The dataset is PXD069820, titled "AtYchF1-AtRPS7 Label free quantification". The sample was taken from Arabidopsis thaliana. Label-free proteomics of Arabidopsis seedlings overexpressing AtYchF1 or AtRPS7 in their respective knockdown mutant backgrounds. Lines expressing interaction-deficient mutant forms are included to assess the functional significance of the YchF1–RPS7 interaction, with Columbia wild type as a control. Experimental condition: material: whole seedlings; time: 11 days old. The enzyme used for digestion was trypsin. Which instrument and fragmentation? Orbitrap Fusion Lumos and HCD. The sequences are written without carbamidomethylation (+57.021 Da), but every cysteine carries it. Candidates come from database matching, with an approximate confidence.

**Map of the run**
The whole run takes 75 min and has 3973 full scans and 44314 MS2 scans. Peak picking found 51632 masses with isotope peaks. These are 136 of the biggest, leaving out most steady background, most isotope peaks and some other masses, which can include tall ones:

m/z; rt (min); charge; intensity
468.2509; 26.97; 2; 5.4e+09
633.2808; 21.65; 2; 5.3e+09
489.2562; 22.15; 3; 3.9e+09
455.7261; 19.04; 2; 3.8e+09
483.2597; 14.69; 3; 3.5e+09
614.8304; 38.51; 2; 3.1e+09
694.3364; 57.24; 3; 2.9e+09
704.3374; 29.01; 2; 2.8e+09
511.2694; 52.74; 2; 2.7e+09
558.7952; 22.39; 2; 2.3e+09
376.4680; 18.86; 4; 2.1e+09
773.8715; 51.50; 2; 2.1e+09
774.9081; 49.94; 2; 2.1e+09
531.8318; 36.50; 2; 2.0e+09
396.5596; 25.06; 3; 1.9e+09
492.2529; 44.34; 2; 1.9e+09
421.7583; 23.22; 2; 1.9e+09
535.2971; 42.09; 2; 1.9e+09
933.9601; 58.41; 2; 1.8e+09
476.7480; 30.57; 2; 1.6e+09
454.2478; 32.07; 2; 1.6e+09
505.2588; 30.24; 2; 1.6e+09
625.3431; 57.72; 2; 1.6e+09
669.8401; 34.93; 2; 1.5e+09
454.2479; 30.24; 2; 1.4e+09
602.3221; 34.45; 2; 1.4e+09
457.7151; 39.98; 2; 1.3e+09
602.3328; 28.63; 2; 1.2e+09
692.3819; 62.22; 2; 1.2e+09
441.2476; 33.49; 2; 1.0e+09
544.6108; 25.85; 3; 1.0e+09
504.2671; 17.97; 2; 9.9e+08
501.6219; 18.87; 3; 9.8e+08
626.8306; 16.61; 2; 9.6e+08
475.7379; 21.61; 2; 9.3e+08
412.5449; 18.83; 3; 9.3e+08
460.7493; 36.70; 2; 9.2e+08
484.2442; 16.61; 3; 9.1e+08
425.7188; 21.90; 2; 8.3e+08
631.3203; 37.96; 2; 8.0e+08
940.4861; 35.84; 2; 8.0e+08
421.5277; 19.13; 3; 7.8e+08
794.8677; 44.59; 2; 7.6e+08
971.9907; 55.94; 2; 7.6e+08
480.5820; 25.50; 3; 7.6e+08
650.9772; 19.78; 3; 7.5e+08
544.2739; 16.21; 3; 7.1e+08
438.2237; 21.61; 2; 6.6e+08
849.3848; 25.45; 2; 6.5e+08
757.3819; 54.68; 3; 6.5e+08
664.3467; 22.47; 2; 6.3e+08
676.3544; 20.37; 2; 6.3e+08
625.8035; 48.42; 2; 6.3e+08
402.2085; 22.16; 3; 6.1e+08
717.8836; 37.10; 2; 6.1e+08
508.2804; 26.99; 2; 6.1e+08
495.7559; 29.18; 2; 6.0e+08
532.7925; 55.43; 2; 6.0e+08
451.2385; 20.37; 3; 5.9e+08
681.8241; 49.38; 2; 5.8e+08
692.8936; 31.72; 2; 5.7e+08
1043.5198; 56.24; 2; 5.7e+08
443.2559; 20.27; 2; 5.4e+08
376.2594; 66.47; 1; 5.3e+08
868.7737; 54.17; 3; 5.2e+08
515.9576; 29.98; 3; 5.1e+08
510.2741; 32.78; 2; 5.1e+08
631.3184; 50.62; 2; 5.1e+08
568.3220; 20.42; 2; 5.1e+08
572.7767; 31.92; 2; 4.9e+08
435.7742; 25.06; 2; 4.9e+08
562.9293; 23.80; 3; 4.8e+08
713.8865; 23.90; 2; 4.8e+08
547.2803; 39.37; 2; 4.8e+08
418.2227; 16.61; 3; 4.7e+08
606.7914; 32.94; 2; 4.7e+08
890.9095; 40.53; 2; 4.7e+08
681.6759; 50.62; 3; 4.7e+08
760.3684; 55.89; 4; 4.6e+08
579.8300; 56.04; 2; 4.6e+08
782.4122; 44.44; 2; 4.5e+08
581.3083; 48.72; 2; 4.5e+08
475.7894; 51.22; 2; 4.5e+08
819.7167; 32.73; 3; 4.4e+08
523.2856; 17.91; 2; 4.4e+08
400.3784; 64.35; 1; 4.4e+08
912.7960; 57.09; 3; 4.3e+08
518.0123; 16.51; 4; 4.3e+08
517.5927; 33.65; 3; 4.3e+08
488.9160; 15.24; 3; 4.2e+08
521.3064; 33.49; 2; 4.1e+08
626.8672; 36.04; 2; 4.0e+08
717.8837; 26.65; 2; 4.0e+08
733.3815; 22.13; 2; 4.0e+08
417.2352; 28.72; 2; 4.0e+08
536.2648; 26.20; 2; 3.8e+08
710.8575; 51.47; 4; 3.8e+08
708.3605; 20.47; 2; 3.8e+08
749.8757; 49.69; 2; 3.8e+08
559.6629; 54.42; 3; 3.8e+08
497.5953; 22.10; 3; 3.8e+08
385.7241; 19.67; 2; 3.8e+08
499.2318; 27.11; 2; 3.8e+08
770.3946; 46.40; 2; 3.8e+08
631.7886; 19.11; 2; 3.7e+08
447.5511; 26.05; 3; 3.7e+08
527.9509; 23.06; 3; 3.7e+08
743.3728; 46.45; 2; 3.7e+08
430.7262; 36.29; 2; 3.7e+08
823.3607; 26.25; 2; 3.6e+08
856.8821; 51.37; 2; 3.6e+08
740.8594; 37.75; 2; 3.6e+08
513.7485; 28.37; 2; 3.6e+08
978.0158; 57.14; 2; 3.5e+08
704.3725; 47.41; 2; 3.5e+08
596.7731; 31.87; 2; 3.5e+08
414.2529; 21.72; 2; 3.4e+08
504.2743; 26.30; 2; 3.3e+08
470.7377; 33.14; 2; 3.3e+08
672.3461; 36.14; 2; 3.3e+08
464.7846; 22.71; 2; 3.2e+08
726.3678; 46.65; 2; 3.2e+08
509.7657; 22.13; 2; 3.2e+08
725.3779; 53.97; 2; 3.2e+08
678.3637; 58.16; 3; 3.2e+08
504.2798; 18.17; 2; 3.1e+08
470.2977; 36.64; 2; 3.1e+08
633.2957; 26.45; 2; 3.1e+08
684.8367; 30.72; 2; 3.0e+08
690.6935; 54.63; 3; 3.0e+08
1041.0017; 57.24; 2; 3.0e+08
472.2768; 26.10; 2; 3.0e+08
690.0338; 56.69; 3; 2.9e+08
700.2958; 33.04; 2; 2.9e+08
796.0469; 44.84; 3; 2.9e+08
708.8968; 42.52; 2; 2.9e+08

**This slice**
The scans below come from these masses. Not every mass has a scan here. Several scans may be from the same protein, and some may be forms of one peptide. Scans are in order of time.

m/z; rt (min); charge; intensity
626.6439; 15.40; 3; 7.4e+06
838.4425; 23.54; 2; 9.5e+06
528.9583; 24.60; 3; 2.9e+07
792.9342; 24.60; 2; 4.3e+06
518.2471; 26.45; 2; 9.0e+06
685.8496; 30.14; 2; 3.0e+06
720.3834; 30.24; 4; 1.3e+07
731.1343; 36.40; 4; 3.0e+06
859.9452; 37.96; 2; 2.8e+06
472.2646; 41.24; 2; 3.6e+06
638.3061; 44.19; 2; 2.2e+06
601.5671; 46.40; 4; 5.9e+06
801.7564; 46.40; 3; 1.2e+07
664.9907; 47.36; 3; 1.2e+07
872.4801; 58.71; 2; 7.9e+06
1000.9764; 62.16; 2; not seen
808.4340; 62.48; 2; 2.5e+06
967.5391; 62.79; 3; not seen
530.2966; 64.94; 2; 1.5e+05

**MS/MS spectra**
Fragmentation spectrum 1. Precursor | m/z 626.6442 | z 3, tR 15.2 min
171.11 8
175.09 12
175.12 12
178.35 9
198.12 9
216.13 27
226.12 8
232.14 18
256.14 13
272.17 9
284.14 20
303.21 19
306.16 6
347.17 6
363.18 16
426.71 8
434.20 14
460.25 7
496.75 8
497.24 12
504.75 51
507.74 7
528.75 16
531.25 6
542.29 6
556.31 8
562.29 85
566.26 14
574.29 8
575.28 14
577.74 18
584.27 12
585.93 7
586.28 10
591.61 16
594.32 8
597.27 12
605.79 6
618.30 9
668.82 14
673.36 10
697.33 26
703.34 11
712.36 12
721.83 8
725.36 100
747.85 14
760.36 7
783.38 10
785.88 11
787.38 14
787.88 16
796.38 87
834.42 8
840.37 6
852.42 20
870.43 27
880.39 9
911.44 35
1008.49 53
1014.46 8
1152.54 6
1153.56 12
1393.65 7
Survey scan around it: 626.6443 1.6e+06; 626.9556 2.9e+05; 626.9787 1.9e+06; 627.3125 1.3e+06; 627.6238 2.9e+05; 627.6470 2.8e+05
Candidate sequences:
* FFETSLLEWMYGNLK | moderate
* KASKPTGPSGSPWYGSDR | very weak
Protein: Non-LTR retroelement reverse transcriptase-like (Q9FG26), if the peptide is right
Peak labels (best match):
y4^2+ 216.13
y6^2+ 363.18
y5 594.32
b6 725.36
y13-18^2+ 783.38
y7 911.44
b9 1153.56

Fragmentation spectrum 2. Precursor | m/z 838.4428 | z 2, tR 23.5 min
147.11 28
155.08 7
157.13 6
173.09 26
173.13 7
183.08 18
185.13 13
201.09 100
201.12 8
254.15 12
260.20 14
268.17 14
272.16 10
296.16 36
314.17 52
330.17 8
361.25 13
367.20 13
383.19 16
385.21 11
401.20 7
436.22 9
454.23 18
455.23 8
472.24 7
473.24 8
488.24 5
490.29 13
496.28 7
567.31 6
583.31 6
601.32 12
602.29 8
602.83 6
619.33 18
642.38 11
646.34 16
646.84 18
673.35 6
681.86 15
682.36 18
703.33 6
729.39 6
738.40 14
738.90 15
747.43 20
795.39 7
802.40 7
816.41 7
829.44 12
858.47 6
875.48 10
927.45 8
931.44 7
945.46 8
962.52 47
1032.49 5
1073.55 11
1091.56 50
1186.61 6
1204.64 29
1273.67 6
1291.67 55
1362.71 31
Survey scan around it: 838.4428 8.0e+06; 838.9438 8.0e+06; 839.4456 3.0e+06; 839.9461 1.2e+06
Candidate sequences:
* EALASLESQKEETIK | very strong
Protein: AT4g32260/F10M6_100 (PDE334, Q42139)
Peak labels:
y1 147.11
int(AL-28) 157.13
a2 173.09
int(SL-28) 173.13
b2-18 183.08
int(AL) 185.13
b2 201.09
int(SL) 201.12
int(LAS-18) 254.15
y2 260.20
int(LAS) 272.16
b3-18 296.16
b3 314.17
int(SLE) 330.17
y3 361.25
b4-18 367.20
b4 385.21
int(ASLE) 401.20
b5-18 454.23
b5 472.24
int(ESQK) 473.24
int(KEET) 488.24
y4 490.29
b6-18 567.31
y5-18 601.32
y10^2+ 602.83
y5 619.33
y11^2+ 646.34
y11^2+ 13C 646.84
y12^2+ 681.86
y12^2+ 13C 682.36
y13-18^2+ 729.39
y13^2+ 738.40
y13^2+ 13C 738.90
y6 747.43
precursor-18^2+ 829.44
y7-17 858.47
y7 875.48
y8 962.52
y9-18 1073.55
y9 1091.56
y10 1204.64
y11-18 1273.67
y11 1291.67
y12 1362.71

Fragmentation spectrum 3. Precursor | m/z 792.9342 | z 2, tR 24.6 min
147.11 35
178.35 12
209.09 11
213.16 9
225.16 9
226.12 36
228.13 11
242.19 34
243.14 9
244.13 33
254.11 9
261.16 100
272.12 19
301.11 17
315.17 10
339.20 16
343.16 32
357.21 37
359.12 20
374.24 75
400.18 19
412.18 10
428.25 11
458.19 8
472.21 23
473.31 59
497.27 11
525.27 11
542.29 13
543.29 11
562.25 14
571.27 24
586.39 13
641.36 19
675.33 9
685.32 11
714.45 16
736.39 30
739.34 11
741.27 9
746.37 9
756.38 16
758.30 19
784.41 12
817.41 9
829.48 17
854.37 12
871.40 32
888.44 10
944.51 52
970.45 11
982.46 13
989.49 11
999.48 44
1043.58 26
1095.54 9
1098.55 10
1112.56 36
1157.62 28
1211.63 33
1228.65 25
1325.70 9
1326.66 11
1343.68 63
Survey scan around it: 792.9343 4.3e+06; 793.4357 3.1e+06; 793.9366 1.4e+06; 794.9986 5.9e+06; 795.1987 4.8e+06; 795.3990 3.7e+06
Candidate sequences:
* LKDANVDDQIVLNK | very strong
Protein: Large ribosomal subunit protein bL21c (RPL21, P51412)
Peak labels:
y1 147.11
int(IV) 213.16
b2-17 225.16
int(LN) 228.13
b2 242.19
y2-18 243.14
y2-17 244.13
y2 261.16
int(DAN) 301.11
int(KDA) 315.17
b3-18 339.20
b3 357.21
int(DDQ) 359.12
y3 374.24
int(DANV) 400.18
b4 428.25
int(VDDQ) 458.19
int(DDQI) 472.21
y4 473.31
b5-17 525.27
b5 542.29
y5 586.39
b6 641.36
y6 714.45
y13^2+ 736.39
y7 829.48
y8 944.51
b9-17 982.46
b9 999.48
y9 1043.58
b10-17 1095.54
b10 1112.56
y10 1157.62
b11 1211.63
y11 1228.65
y12-17 1326.66
y12 1343.68

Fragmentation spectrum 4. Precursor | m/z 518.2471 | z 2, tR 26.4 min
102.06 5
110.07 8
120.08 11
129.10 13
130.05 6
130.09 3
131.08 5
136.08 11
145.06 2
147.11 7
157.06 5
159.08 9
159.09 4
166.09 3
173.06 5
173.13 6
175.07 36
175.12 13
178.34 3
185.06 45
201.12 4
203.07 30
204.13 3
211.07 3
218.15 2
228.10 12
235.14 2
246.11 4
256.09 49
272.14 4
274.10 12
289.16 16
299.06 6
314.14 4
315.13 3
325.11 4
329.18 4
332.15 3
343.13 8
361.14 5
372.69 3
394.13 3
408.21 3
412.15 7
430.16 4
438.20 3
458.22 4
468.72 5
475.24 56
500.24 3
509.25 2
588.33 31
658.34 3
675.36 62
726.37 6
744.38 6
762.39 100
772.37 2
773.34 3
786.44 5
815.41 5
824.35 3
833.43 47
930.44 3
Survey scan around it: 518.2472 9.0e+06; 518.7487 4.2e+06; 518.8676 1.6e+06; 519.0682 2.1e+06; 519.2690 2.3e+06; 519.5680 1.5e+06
Candidate sequences:
* DSASSLWNR | very strong
Protein: V-type proton ATPase subunit C (VHA-C, Q9SDS7)
Peak labels:
int(SA-28) 131.08
int(SA) 159.08
W immonium 159.09
int(SL-28) 173.13
a2 175.07
y1 175.12
b2-18 185.06
int(SL) 201.12
b2 203.07
a3 246.11
b3-18 256.09
y2-17 272.14
b3 274.10
y2 289.16
y5-18^2+ 329.18
b4-18 343.13
b4 361.14
y6-18^2+ 372.69
y7-18^2+ 408.21
b5-18 430.16
y3-17 458.22
y3 475.24
y4 588.33
y5-17 658.34
y5 675.36
y6-18 744.38
y6 762.39
y7-18 815.41
y7 833.43

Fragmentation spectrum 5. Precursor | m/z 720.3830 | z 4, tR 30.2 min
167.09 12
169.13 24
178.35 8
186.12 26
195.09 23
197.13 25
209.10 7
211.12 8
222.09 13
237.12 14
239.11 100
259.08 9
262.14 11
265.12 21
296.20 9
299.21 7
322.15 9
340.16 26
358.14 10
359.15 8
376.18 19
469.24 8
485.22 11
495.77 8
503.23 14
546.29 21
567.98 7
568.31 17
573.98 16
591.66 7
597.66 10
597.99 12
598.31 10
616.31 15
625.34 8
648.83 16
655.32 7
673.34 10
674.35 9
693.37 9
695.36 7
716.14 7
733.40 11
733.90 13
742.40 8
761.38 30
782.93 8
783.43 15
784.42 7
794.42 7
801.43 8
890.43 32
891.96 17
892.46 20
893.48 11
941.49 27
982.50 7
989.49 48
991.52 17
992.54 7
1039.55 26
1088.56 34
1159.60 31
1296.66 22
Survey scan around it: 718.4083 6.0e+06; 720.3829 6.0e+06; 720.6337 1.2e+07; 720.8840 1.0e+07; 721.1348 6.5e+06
Candidate sequences:
* THTYIGKPVVTNATVHAVVESQGLNDK | very strong
Protein: Large ribosomal subunit protein bL21c (RPL21, P51412)
Peak labels:
int(PV-28) 169.13
int(GK) 186.12
int(PV) 197.13
int(HA) 209.10
a2 211.12
int(TY-28) 237.12
b2 239.11
y2 262.14
int(TY) 265.12
int(PVV) 296.20
int(IGK) 299.21
b3-18 322.15
b3 340.16
y3-17 359.15
y3 376.18
b4-18 485.22
b4 503.23
y5 546.29
b16^3+ 573.98
b17^3+ 597.66
b17^3+ 13C 597.99
b5 616.31
y12^2+ 648.83
b6-18 655.32
b6 673.34
y6 674.35
y20^3+ 693.37
precursor-17^4+ 716.14
b14-18^2+ 733.40
b14-18^2+ 13C 733.90
b14^2+ 742.40
y7 761.38
b15-18^2+ 782.93
b15-18^2+ 13C 783.43
y15^2+ 784.42
b7 801.43
y8 890.43
y17^2+ 891.96
y17^2+ 13C 892.46
y18^2+ 941.49
y9 989.49
y20^2+ 1039.55
y10 1088.56
y11 1159.60
y12 1296.66

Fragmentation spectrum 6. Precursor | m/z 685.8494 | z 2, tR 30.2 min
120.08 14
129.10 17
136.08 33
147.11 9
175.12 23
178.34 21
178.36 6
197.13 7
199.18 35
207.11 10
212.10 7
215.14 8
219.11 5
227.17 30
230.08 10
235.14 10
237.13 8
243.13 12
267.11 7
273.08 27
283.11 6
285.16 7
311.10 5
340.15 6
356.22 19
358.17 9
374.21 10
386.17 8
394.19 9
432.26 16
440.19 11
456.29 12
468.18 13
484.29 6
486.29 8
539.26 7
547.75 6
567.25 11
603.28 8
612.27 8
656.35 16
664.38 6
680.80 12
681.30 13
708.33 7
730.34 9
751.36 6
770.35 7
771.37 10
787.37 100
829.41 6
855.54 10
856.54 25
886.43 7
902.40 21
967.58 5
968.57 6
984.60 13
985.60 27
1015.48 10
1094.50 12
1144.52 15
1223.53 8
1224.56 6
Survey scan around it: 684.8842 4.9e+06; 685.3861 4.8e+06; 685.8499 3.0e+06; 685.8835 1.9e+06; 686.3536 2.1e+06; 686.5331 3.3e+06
Candidate sequences:
* ILELDPSNDQAR | very strong
Protein: hypothetical protein (AT9943_LOCUS17127, A0A5S9XY13)
Peak labels:
y1 175.12
a2 199.18
b2 227.17
b3 356.22
y3 374.21
y7^2+ 394.19
y5 603.28
y7 787.37
y8 902.40
y9 1015.48
y10 1144.52
Apparently also in the isolation window: SENHVFADAIGHHIQNVVVHEGEHDSHGSIR (5+, m/z 686.33): y4 432.26, b4 468.18, b5 567.25, y6 656.35, y7 771.37, y10 1094.50, y11 1223.53

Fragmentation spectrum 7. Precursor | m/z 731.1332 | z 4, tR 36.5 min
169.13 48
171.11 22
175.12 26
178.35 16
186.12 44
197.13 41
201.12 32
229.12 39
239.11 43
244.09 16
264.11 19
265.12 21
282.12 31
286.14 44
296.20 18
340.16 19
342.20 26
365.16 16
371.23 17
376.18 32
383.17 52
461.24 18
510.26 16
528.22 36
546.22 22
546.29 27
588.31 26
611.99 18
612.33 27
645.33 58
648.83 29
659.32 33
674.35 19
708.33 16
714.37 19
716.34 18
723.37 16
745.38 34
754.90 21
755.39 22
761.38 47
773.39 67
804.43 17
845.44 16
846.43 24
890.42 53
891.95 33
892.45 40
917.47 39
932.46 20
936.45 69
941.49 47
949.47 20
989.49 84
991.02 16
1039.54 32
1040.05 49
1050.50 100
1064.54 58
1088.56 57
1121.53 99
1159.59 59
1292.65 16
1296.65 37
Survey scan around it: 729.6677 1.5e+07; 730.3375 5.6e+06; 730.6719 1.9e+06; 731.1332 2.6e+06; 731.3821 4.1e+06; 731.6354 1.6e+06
Against scan 5, this peptide measures about 43.00 Da heavier. Shared peaks include that scan's y8, y9, y10, y11, y12, y12^2+, y17^2+ and y20^2+. Shifted by that mass: that scan's b2 to 282.12, b3 to 383.17, b4 to 546.22, b5 to 659.32, b6 to 716.34.
Candidate sequences:
* [Carbamyl]-THTYIGKPVVTNATVHAVVESQGLNDK | strong
Protein: Large ribosomal subunit protein bL21c (RPL21, P51412)
Peak labels:
int(PV-28) 169.13
int(IG) 171.11
int(GK) 186.12
int(PV) 197.13
int(VT) 201.12
int(VE) 229.12
int(HT) 239.11
b2-18 264.11
int(TY) 265.12
b2 282.12
int(PVV) 296.20
b3-18 365.16
y3 376.18
b3 383.17
b4-18 528.22
b4 546.22
y5 546.29
b16^3+ 588.31
b17^3+ 611.99
b11-17^2+ 612.33
y12^2+ 648.83
b5 659.32
y6 674.35
b6 716.34
b14-18^2+ 754.90
b14-17^2+ 755.39
y7 761.38
b15-18^2+ 804.43
y8 890.42
y17^2+ 891.95
y17^2+ 13C 892.45
b8 941.49
y9 989.49
y19^2+ 991.02
y20^2+ 1039.54
y20^2+ 13C 1040.05
y10 1088.56
y11 1159.59
y12 1296.65

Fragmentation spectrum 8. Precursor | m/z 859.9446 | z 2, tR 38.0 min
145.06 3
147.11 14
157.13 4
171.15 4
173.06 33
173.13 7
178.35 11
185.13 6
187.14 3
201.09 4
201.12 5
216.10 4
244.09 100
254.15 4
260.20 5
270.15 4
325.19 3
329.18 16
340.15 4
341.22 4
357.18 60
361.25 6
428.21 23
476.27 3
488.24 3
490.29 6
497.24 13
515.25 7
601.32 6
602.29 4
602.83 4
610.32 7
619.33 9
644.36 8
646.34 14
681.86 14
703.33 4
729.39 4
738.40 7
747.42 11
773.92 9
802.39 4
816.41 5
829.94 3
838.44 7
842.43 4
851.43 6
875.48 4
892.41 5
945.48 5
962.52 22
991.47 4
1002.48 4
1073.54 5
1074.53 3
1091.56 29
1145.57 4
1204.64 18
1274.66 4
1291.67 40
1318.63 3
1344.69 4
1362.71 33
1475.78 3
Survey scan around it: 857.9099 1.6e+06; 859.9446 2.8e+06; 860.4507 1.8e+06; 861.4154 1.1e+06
Relative to scan 2, this peptide measures about 43.00 Da heavier. Shared peaks include that scan's y9, y10, y10^2+, y11, y11^2+, y12, y12^2+ and y13^2+. Shifted by that mass: scan 2's b2 to 244.09, b3 to 357.18, b4 to 428.21, b5 to 515.25.
Candidate sequences:
* [Carbamyl]-EALASLESQKEETIK | strong
Protein: AT4g32260/F10M6_100 (PDE334, Q42139)
Peak labels:
a1 145.06
y1 147.11
int(AL-28) 157.13
b1 173.06
int(SL-28) 173.13
int(AL) 185.13
int(SL) 201.12
a2 216.10
b2 244.09
y2 260.20
a3 329.18
b3 357.18
y3 361.25
b4 428.21
int(KEET) 488.24
y4 490.29
b5-18 497.24
b5 515.25
y5-18 601.32
y10^2+ 602.83
b6-18 610.32
y5 619.33
y11^2+ 646.34
y12^2+ 681.86
y13-18^2+ 729.39
y13^2+ 738.40
y6 747.42
y14^2+ 773.92
precursor-17^2+ 851.43
y7 875.48
y8-17 945.48
y8 962.52
y9-18 1073.54
y9-17 1074.53
y9 1091.56
y10 1204.64
y11-17 1274.66
y11 1291.67
y12-18 1344.69
y12 1362.71
y13 1475.78

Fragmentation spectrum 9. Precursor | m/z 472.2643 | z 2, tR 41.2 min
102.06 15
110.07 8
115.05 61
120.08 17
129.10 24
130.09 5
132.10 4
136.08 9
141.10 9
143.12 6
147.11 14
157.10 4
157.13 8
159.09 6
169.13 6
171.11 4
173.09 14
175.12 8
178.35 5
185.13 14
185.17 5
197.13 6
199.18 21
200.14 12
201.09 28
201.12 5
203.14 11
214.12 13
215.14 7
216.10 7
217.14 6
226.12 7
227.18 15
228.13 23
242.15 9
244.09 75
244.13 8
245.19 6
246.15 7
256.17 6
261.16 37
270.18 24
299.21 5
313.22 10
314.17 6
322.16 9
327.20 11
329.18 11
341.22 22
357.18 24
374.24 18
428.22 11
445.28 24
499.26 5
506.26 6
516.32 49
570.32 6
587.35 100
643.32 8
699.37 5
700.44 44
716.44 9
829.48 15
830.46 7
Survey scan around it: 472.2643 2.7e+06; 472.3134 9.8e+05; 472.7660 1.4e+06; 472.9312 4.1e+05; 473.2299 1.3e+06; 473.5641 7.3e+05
Candidate sequences:
* [Carbamyl]-AEIAAALNK | strong
Protein: AT4g32260/F10M6_100 (PDE334, Q42139)
Peak labels:
E immonium 102.06
b1 115.05
y1-18 129.10
y1-17 130.09
y1 147.11
int(IA-28) 157.13
int(IA) 185.13
int(LN-28) 200.14
int(AAA) 214.12
a2 216.10
int(LN) 228.13
b2 244.09
y2-17 244.13
int(IAA) 256.17
y2 261.16
int(EIA) 314.17
int(IAAA) 327.20
a3 329.18
b3 357.18
y3 374.24
b4 428.22
y4 445.28
b5 499.26
y5 516.32
y6-17 570.32
y6 587.35
y7 700.44
y8 829.48

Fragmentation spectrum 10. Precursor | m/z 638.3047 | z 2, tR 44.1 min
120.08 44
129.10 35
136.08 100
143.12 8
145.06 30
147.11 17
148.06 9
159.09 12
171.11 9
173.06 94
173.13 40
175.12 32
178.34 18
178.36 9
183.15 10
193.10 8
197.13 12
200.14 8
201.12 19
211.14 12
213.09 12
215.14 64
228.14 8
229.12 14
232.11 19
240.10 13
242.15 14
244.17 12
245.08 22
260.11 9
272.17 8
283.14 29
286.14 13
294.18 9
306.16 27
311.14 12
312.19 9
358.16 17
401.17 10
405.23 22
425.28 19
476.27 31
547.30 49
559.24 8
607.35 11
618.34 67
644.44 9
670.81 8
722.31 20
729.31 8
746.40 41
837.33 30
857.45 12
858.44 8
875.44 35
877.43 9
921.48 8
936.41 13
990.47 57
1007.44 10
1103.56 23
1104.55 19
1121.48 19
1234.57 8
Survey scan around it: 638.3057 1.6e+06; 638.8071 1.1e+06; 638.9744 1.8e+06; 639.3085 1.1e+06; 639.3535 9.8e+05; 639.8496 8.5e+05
Candidate sequences:
* [Carbamyl]-ELDEQAAAVMR | strong
Protein: AT4g32260/F10M6_100 (PDE334, Q42139)
Peak labels:
a1 145.06
b1 173.06
y1 175.12
int(AAV) 242.15
b2 286.14
y2 306.16
int(LDE) 358.16
b3 401.17
y3 405.23
y4 476.27
y5 547.30
y6 618.34
b6 729.31
y7 746.40
y8 875.44
y9 990.47
y10 1103.56

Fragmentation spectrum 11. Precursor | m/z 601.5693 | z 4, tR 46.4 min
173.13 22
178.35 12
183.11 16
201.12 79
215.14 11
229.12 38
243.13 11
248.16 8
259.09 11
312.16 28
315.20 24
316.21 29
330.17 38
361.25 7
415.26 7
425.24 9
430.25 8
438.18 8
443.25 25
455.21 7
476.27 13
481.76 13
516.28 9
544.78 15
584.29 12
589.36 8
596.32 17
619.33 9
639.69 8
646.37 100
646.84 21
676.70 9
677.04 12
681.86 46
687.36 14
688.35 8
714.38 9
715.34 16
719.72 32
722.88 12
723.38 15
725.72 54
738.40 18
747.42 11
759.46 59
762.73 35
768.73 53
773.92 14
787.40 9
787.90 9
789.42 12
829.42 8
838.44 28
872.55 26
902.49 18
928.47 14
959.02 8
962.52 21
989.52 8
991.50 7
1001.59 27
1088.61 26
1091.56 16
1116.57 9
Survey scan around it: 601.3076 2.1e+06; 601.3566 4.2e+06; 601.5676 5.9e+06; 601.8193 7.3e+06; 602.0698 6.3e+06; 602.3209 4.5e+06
Compared with scan 2, this peptide measures about 727.38 Da heavier. Recurring here: that scan's y3, y5, y6, y8, y9, y12^2+ and y13^2+. Shifted by that mass: scan 2's b2 to 928.47 (b8 here).
Candidate sequences:
* VEEELKEALASLESQKEETIK | very strong
Protein: AT4g32260/F10M6_100 (PDE334, Q42139)
Peak labels:
a2 201.12
int(TI) 215.14
b2 229.12
int(EL) 243.13
int(EE) 259.09
a3 330.17
y3 361.25
y8^2+ 481.76
y14^3+ 516.28
y5 619.33
y17^3+ 639.69
y12^2+ 681.86
y19^3+ 725.72
y13^2+ 738.40
y6 747.42
y20^3+ 768.73
y14^2+ 773.92
y15^2+ 838.44
y16^2+ 902.49
b8 928.47
y8 962.52
y9 1091.56
Apparently also in the isolation window: LSELLGIEVTK (2+, m/z 601.36): y2 248.16, b4 443.25, y4 476.27, y5 589.36, y7 759.46, y8 872.55, y9 1001.59

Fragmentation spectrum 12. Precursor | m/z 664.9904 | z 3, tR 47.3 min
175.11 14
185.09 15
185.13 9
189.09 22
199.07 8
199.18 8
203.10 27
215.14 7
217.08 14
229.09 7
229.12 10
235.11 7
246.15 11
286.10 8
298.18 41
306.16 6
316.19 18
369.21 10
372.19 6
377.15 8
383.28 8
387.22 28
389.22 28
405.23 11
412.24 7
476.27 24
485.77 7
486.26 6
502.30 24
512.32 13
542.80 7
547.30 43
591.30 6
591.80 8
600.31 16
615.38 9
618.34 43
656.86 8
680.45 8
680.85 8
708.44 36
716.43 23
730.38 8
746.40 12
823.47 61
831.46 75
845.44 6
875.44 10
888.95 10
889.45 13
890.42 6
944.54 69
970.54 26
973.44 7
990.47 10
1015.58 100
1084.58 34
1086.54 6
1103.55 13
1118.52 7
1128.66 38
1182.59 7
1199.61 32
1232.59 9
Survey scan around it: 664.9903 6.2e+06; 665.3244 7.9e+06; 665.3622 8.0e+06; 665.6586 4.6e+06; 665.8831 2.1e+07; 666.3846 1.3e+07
Against scan 10, the neutral mass is about 717.35 Da heavier. Recurring here: scan 10's y3, y4, y5, y6, y7, y8, y9 and y10. Moved by the same mass: that scan's b1 to 890.42 (b8 here), b3 to 1118.52 (b10 here).
Candidate sequences:
* DTSTEVKELDEQAAAVMR | very strong
Protein: AT4g32260/F10M6_100 (PDE334, Q42139)
Peak labels:
a2 189.09
b2-18 199.07
b2 217.08
b3-18 286.10
y2 306.16
y3 405.23
y4 476.27
y5 547.30
y6 618.34
y12^2+ 680.85
y13^2+ 730.38
y7 746.40
y15^2+ 845.44
y8 875.44
y16^2+ 888.95
y16^2+ 13C 889.45
b8 890.42
y9-17 973.44
y9 990.47
y10-17 1086.54
y10 1103.55
b10 1118.52
y11 1232.59
Apparently also in the isolation window: TTIAIDTILNQK (2+, m/z 665.88): b2 203.10, b3 316.19, b4 387.22, y3 389.22, y4 502.30, y5 615.38, y6 716.43, y7 831.46, y8 944.54, y9 1015.58, y10 1128.66

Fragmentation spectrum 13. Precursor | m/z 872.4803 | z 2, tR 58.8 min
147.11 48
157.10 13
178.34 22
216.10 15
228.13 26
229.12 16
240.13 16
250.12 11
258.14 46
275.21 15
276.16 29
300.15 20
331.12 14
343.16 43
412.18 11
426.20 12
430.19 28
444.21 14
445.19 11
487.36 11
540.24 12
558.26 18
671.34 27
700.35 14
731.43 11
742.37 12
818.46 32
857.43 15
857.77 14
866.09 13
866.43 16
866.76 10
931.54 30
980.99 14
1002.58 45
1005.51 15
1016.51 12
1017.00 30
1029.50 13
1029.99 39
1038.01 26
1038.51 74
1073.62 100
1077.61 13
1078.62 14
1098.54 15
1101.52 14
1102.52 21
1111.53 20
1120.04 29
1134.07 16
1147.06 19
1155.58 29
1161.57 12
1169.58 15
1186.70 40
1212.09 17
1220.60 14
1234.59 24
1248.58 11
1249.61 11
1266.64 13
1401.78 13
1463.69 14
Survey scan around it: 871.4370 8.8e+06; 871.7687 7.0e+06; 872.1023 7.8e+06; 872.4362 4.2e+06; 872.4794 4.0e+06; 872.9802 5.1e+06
Candidate sequences:
* [Carbamyl]-ALDSQIAALSEDIVKK | strong
Protein: AT4g32260/F10M6_100 (PDE334, Q42139)
Peak labels:
y1 147.11
b2 228.13
y2 275.21
int(DSQ) 331.12
b3 343.16
b4-18 412.18
b4 430.19
int(LDSQ) 444.21
int(LSED) 445.19
y4 487.36
b5-18 540.24
b5 558.26
b6 671.34
y6 731.43
b7 742.37
y7 818.46
y8 931.54
y9 1002.58
y10 1073.62
y11 1186.70
y13 1401.78

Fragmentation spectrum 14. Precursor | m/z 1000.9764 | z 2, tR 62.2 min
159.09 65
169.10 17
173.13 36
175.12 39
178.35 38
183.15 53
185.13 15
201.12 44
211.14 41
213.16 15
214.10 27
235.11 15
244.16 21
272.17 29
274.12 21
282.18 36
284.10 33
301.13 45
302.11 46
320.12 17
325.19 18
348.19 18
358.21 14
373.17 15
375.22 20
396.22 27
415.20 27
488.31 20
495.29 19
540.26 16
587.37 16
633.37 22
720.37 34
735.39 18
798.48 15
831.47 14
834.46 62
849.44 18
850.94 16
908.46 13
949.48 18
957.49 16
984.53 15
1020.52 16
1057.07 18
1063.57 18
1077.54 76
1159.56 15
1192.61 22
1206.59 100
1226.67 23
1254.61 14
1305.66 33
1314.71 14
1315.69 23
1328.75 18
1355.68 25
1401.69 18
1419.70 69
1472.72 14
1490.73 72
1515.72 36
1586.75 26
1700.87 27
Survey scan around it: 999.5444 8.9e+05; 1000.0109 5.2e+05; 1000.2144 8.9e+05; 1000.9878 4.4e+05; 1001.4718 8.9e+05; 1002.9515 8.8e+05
Candidate sequences:
* DWLACYETLTDYVVPR | very strong
Protein: V-type proton ATPase subunit C (VHA-C, Q9SDS7)
Peak labels:
W immonium 159.09
y1 175.12
y2 272.17
a2 274.12
b2-18 284.10
b2 302.11
b3 415.20
y5 633.37
y7 849.44
y9 1063.57
y10 1192.61
y11 1355.68
y12 1515.72
y13 1586.75

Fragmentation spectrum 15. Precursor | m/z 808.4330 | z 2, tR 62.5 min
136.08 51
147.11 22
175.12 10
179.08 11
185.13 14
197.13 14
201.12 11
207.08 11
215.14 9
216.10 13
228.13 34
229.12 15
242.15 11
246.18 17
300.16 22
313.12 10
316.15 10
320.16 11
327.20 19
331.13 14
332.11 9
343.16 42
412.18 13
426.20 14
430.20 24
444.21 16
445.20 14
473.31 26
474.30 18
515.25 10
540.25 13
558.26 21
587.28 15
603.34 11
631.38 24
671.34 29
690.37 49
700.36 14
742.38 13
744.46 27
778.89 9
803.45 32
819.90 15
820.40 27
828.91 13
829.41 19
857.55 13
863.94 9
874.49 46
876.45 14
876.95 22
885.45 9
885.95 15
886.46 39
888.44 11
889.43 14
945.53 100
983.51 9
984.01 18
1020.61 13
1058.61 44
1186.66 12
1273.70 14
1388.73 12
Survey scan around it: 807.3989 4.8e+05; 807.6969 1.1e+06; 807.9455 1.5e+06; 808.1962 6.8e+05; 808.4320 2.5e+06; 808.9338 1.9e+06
Against scan 13, the neutral mass is about 128.09 Da lighter. Recurring here: that scan's b2, b3, b4, b5, b6, b7 and y1. Shifted by that mass: scan 13's y6 to 603.34 (y5 here), y7 to 690.37 (y6 here), y8 to 803.45 (y7 here), y9 to 874.49 (y8 here), y10 to 945.53 (y9 here).
Candidate sequences:
* [Carbamyl]-ALDSQIAALSEDIVK | strong
Protein: AT4g32260/F10M6_100 (PDE334, Q42139)
Peak labels:
y1 147.11
int(IA) 185.13
int(LS) 201.12
int(SQ) 216.10
b2 228.13
int(LD) 229.12
int(QI) 242.15
y2 246.18
int(DSQ-18) 313.12
int(LDS) 316.15
int(DSQ) 331.13
int(SED) 332.11
b3 343.16
b4-18 412.18
b4 430.20
int(LDSQ) 444.21
int(LSED) 445.20
b5-18 540.25
b5 558.26
y5 603.34
b6 671.34
y6 690.37
b7 742.38
y7 803.45
y8 874.49
y9 945.53
y10 1058.61
y11 1186.66
y12 1273.70
y13 1388.73

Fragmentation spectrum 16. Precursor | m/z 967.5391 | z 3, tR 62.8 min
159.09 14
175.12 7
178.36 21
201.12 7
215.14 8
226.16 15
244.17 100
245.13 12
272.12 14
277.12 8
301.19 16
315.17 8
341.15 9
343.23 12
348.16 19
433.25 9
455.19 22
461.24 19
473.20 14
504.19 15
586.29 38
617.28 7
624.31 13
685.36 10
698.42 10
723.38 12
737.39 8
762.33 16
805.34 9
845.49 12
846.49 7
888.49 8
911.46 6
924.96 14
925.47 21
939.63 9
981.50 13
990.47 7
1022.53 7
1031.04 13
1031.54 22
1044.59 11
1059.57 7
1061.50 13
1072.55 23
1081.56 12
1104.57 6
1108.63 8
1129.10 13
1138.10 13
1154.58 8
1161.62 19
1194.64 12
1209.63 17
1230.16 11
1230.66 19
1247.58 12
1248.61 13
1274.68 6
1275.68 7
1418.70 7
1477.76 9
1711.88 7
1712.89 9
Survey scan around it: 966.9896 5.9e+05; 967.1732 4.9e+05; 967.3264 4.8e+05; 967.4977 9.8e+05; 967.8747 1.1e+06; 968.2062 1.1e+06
Candidate sequences:
* [Carbamyl]-DLSNLVKPEDIVESEHLVTLLAVVPK | strong
Protein: V-type proton ATPase subunit C (VHA-C, Q9SDS7)
Peak labels:
int(LS) 201.12
int(TL) 215.14
y2-18 226.16
y2 244.17
b2 272.12
int(LSN) 315.17
b3-18 341.15
y3 343.23
b4-18 455.19
b4 473.20
b5 586.29
b6 685.36
b16^2+ 924.96
b16^2+ 13C 925.47
y9 939.63
b17^2+ 981.50
b9-17 1022.53
b18^2+ 1031.04
b18^2+ 13C 1031.54
y19^2+ 1044.59
b19-18^2+ 1072.55
b19^2+ 1081.56
y20^2+ 1108.63
b20-18^2+ 1129.10
b20^2+ 1138.10
b10 1154.58
b21^2+ 1194.64
b22^2+ 1230.16
b22^2+ 13C 1230.66
b13-18 1477.76

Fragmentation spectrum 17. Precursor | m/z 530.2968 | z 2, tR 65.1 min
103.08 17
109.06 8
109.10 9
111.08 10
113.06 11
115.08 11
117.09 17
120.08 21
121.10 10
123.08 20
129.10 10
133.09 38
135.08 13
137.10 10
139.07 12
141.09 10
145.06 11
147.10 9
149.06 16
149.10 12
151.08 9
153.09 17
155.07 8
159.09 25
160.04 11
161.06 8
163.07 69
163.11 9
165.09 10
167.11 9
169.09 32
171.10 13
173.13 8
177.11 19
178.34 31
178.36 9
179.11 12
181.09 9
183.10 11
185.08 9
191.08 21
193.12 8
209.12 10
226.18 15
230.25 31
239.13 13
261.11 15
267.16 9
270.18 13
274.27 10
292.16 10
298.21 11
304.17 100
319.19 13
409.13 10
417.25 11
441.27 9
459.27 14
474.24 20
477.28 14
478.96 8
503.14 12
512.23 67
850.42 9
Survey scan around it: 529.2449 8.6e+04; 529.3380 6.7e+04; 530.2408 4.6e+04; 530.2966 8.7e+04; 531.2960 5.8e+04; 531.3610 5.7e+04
Candidate sequences: no peptide assigned

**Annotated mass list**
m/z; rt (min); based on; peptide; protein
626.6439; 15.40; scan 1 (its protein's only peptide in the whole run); FFETSLLEWMYGNLK (uncertain); Non-LTR retroelement reverse transcriptase-like (Q9FG26), if the peptide is right (rests on one peptide)
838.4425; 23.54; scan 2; EALASLESQKEETIK; PDE334
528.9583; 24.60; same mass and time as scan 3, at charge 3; LKDANVDDQIVLNK; RPL21
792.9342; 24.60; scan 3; LKDANVDDQIVLNK; RPL21
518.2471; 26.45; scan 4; DSASSLWNR; VHA-C
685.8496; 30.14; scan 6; ILELDPSNDQAR; hypothetical protein (A0A5S9XY13)
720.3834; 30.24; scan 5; THTYIGKPVVTNATVHAVVESQGLNDK; RPL21
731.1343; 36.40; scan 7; [Carbamyl]-THTYIGKPVVTNATVHAVVESQGLNDK; RPL21
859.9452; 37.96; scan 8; [Carbamyl]-EALASLESQKEETIK; PDE334
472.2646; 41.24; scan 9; [Carbamyl]-AEIAAALNK; PDE334
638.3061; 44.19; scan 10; [Carbamyl]-ELDEQAAAVMR; PDE334
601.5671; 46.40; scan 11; VEEELKEALASLESQKEETIK; PDE334
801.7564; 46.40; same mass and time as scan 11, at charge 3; VEEELKEALASLESQKEETIK; PDE334
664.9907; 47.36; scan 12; DTSTEVKELDEQAAAVMR; PDE334
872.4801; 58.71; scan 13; [Carbamyl]-ALDSQIAALSEDIVKK; PDE334
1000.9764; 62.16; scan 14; DWLACYETLTDYVVPR; VHA-C
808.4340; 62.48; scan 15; [Carbamyl]-ALDSQIAALSEDIVK; PDE334
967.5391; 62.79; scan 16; [Carbamyl]-DLSNLVKPEDIVESEHLVTLLAVVPK; VHA-C
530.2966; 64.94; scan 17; unassigned; -

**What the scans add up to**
- Scans 2, 8, 9, 10, 11, 12, 13 and 15: 7 peptides of AT4g32260/F10M6_100 (PDE334, Q42139). These scans cover residues 130-147, 151-159 and 179-215 of its 219 residues.
- Scans 3, 5 and 7: 2 peptides of Large ribosomal subunit protein bL21c (RPL21, P51412). These scans cover residues 124-137 and 145-171 of its 220 residues.
- Scans 4, 14 and 16: 3 peptides of V-type proton ATPase subunit C (VHA-C, Q9SDS7). These scans cover residues 14-22, 165-190 and 195-210 of its 375 residues.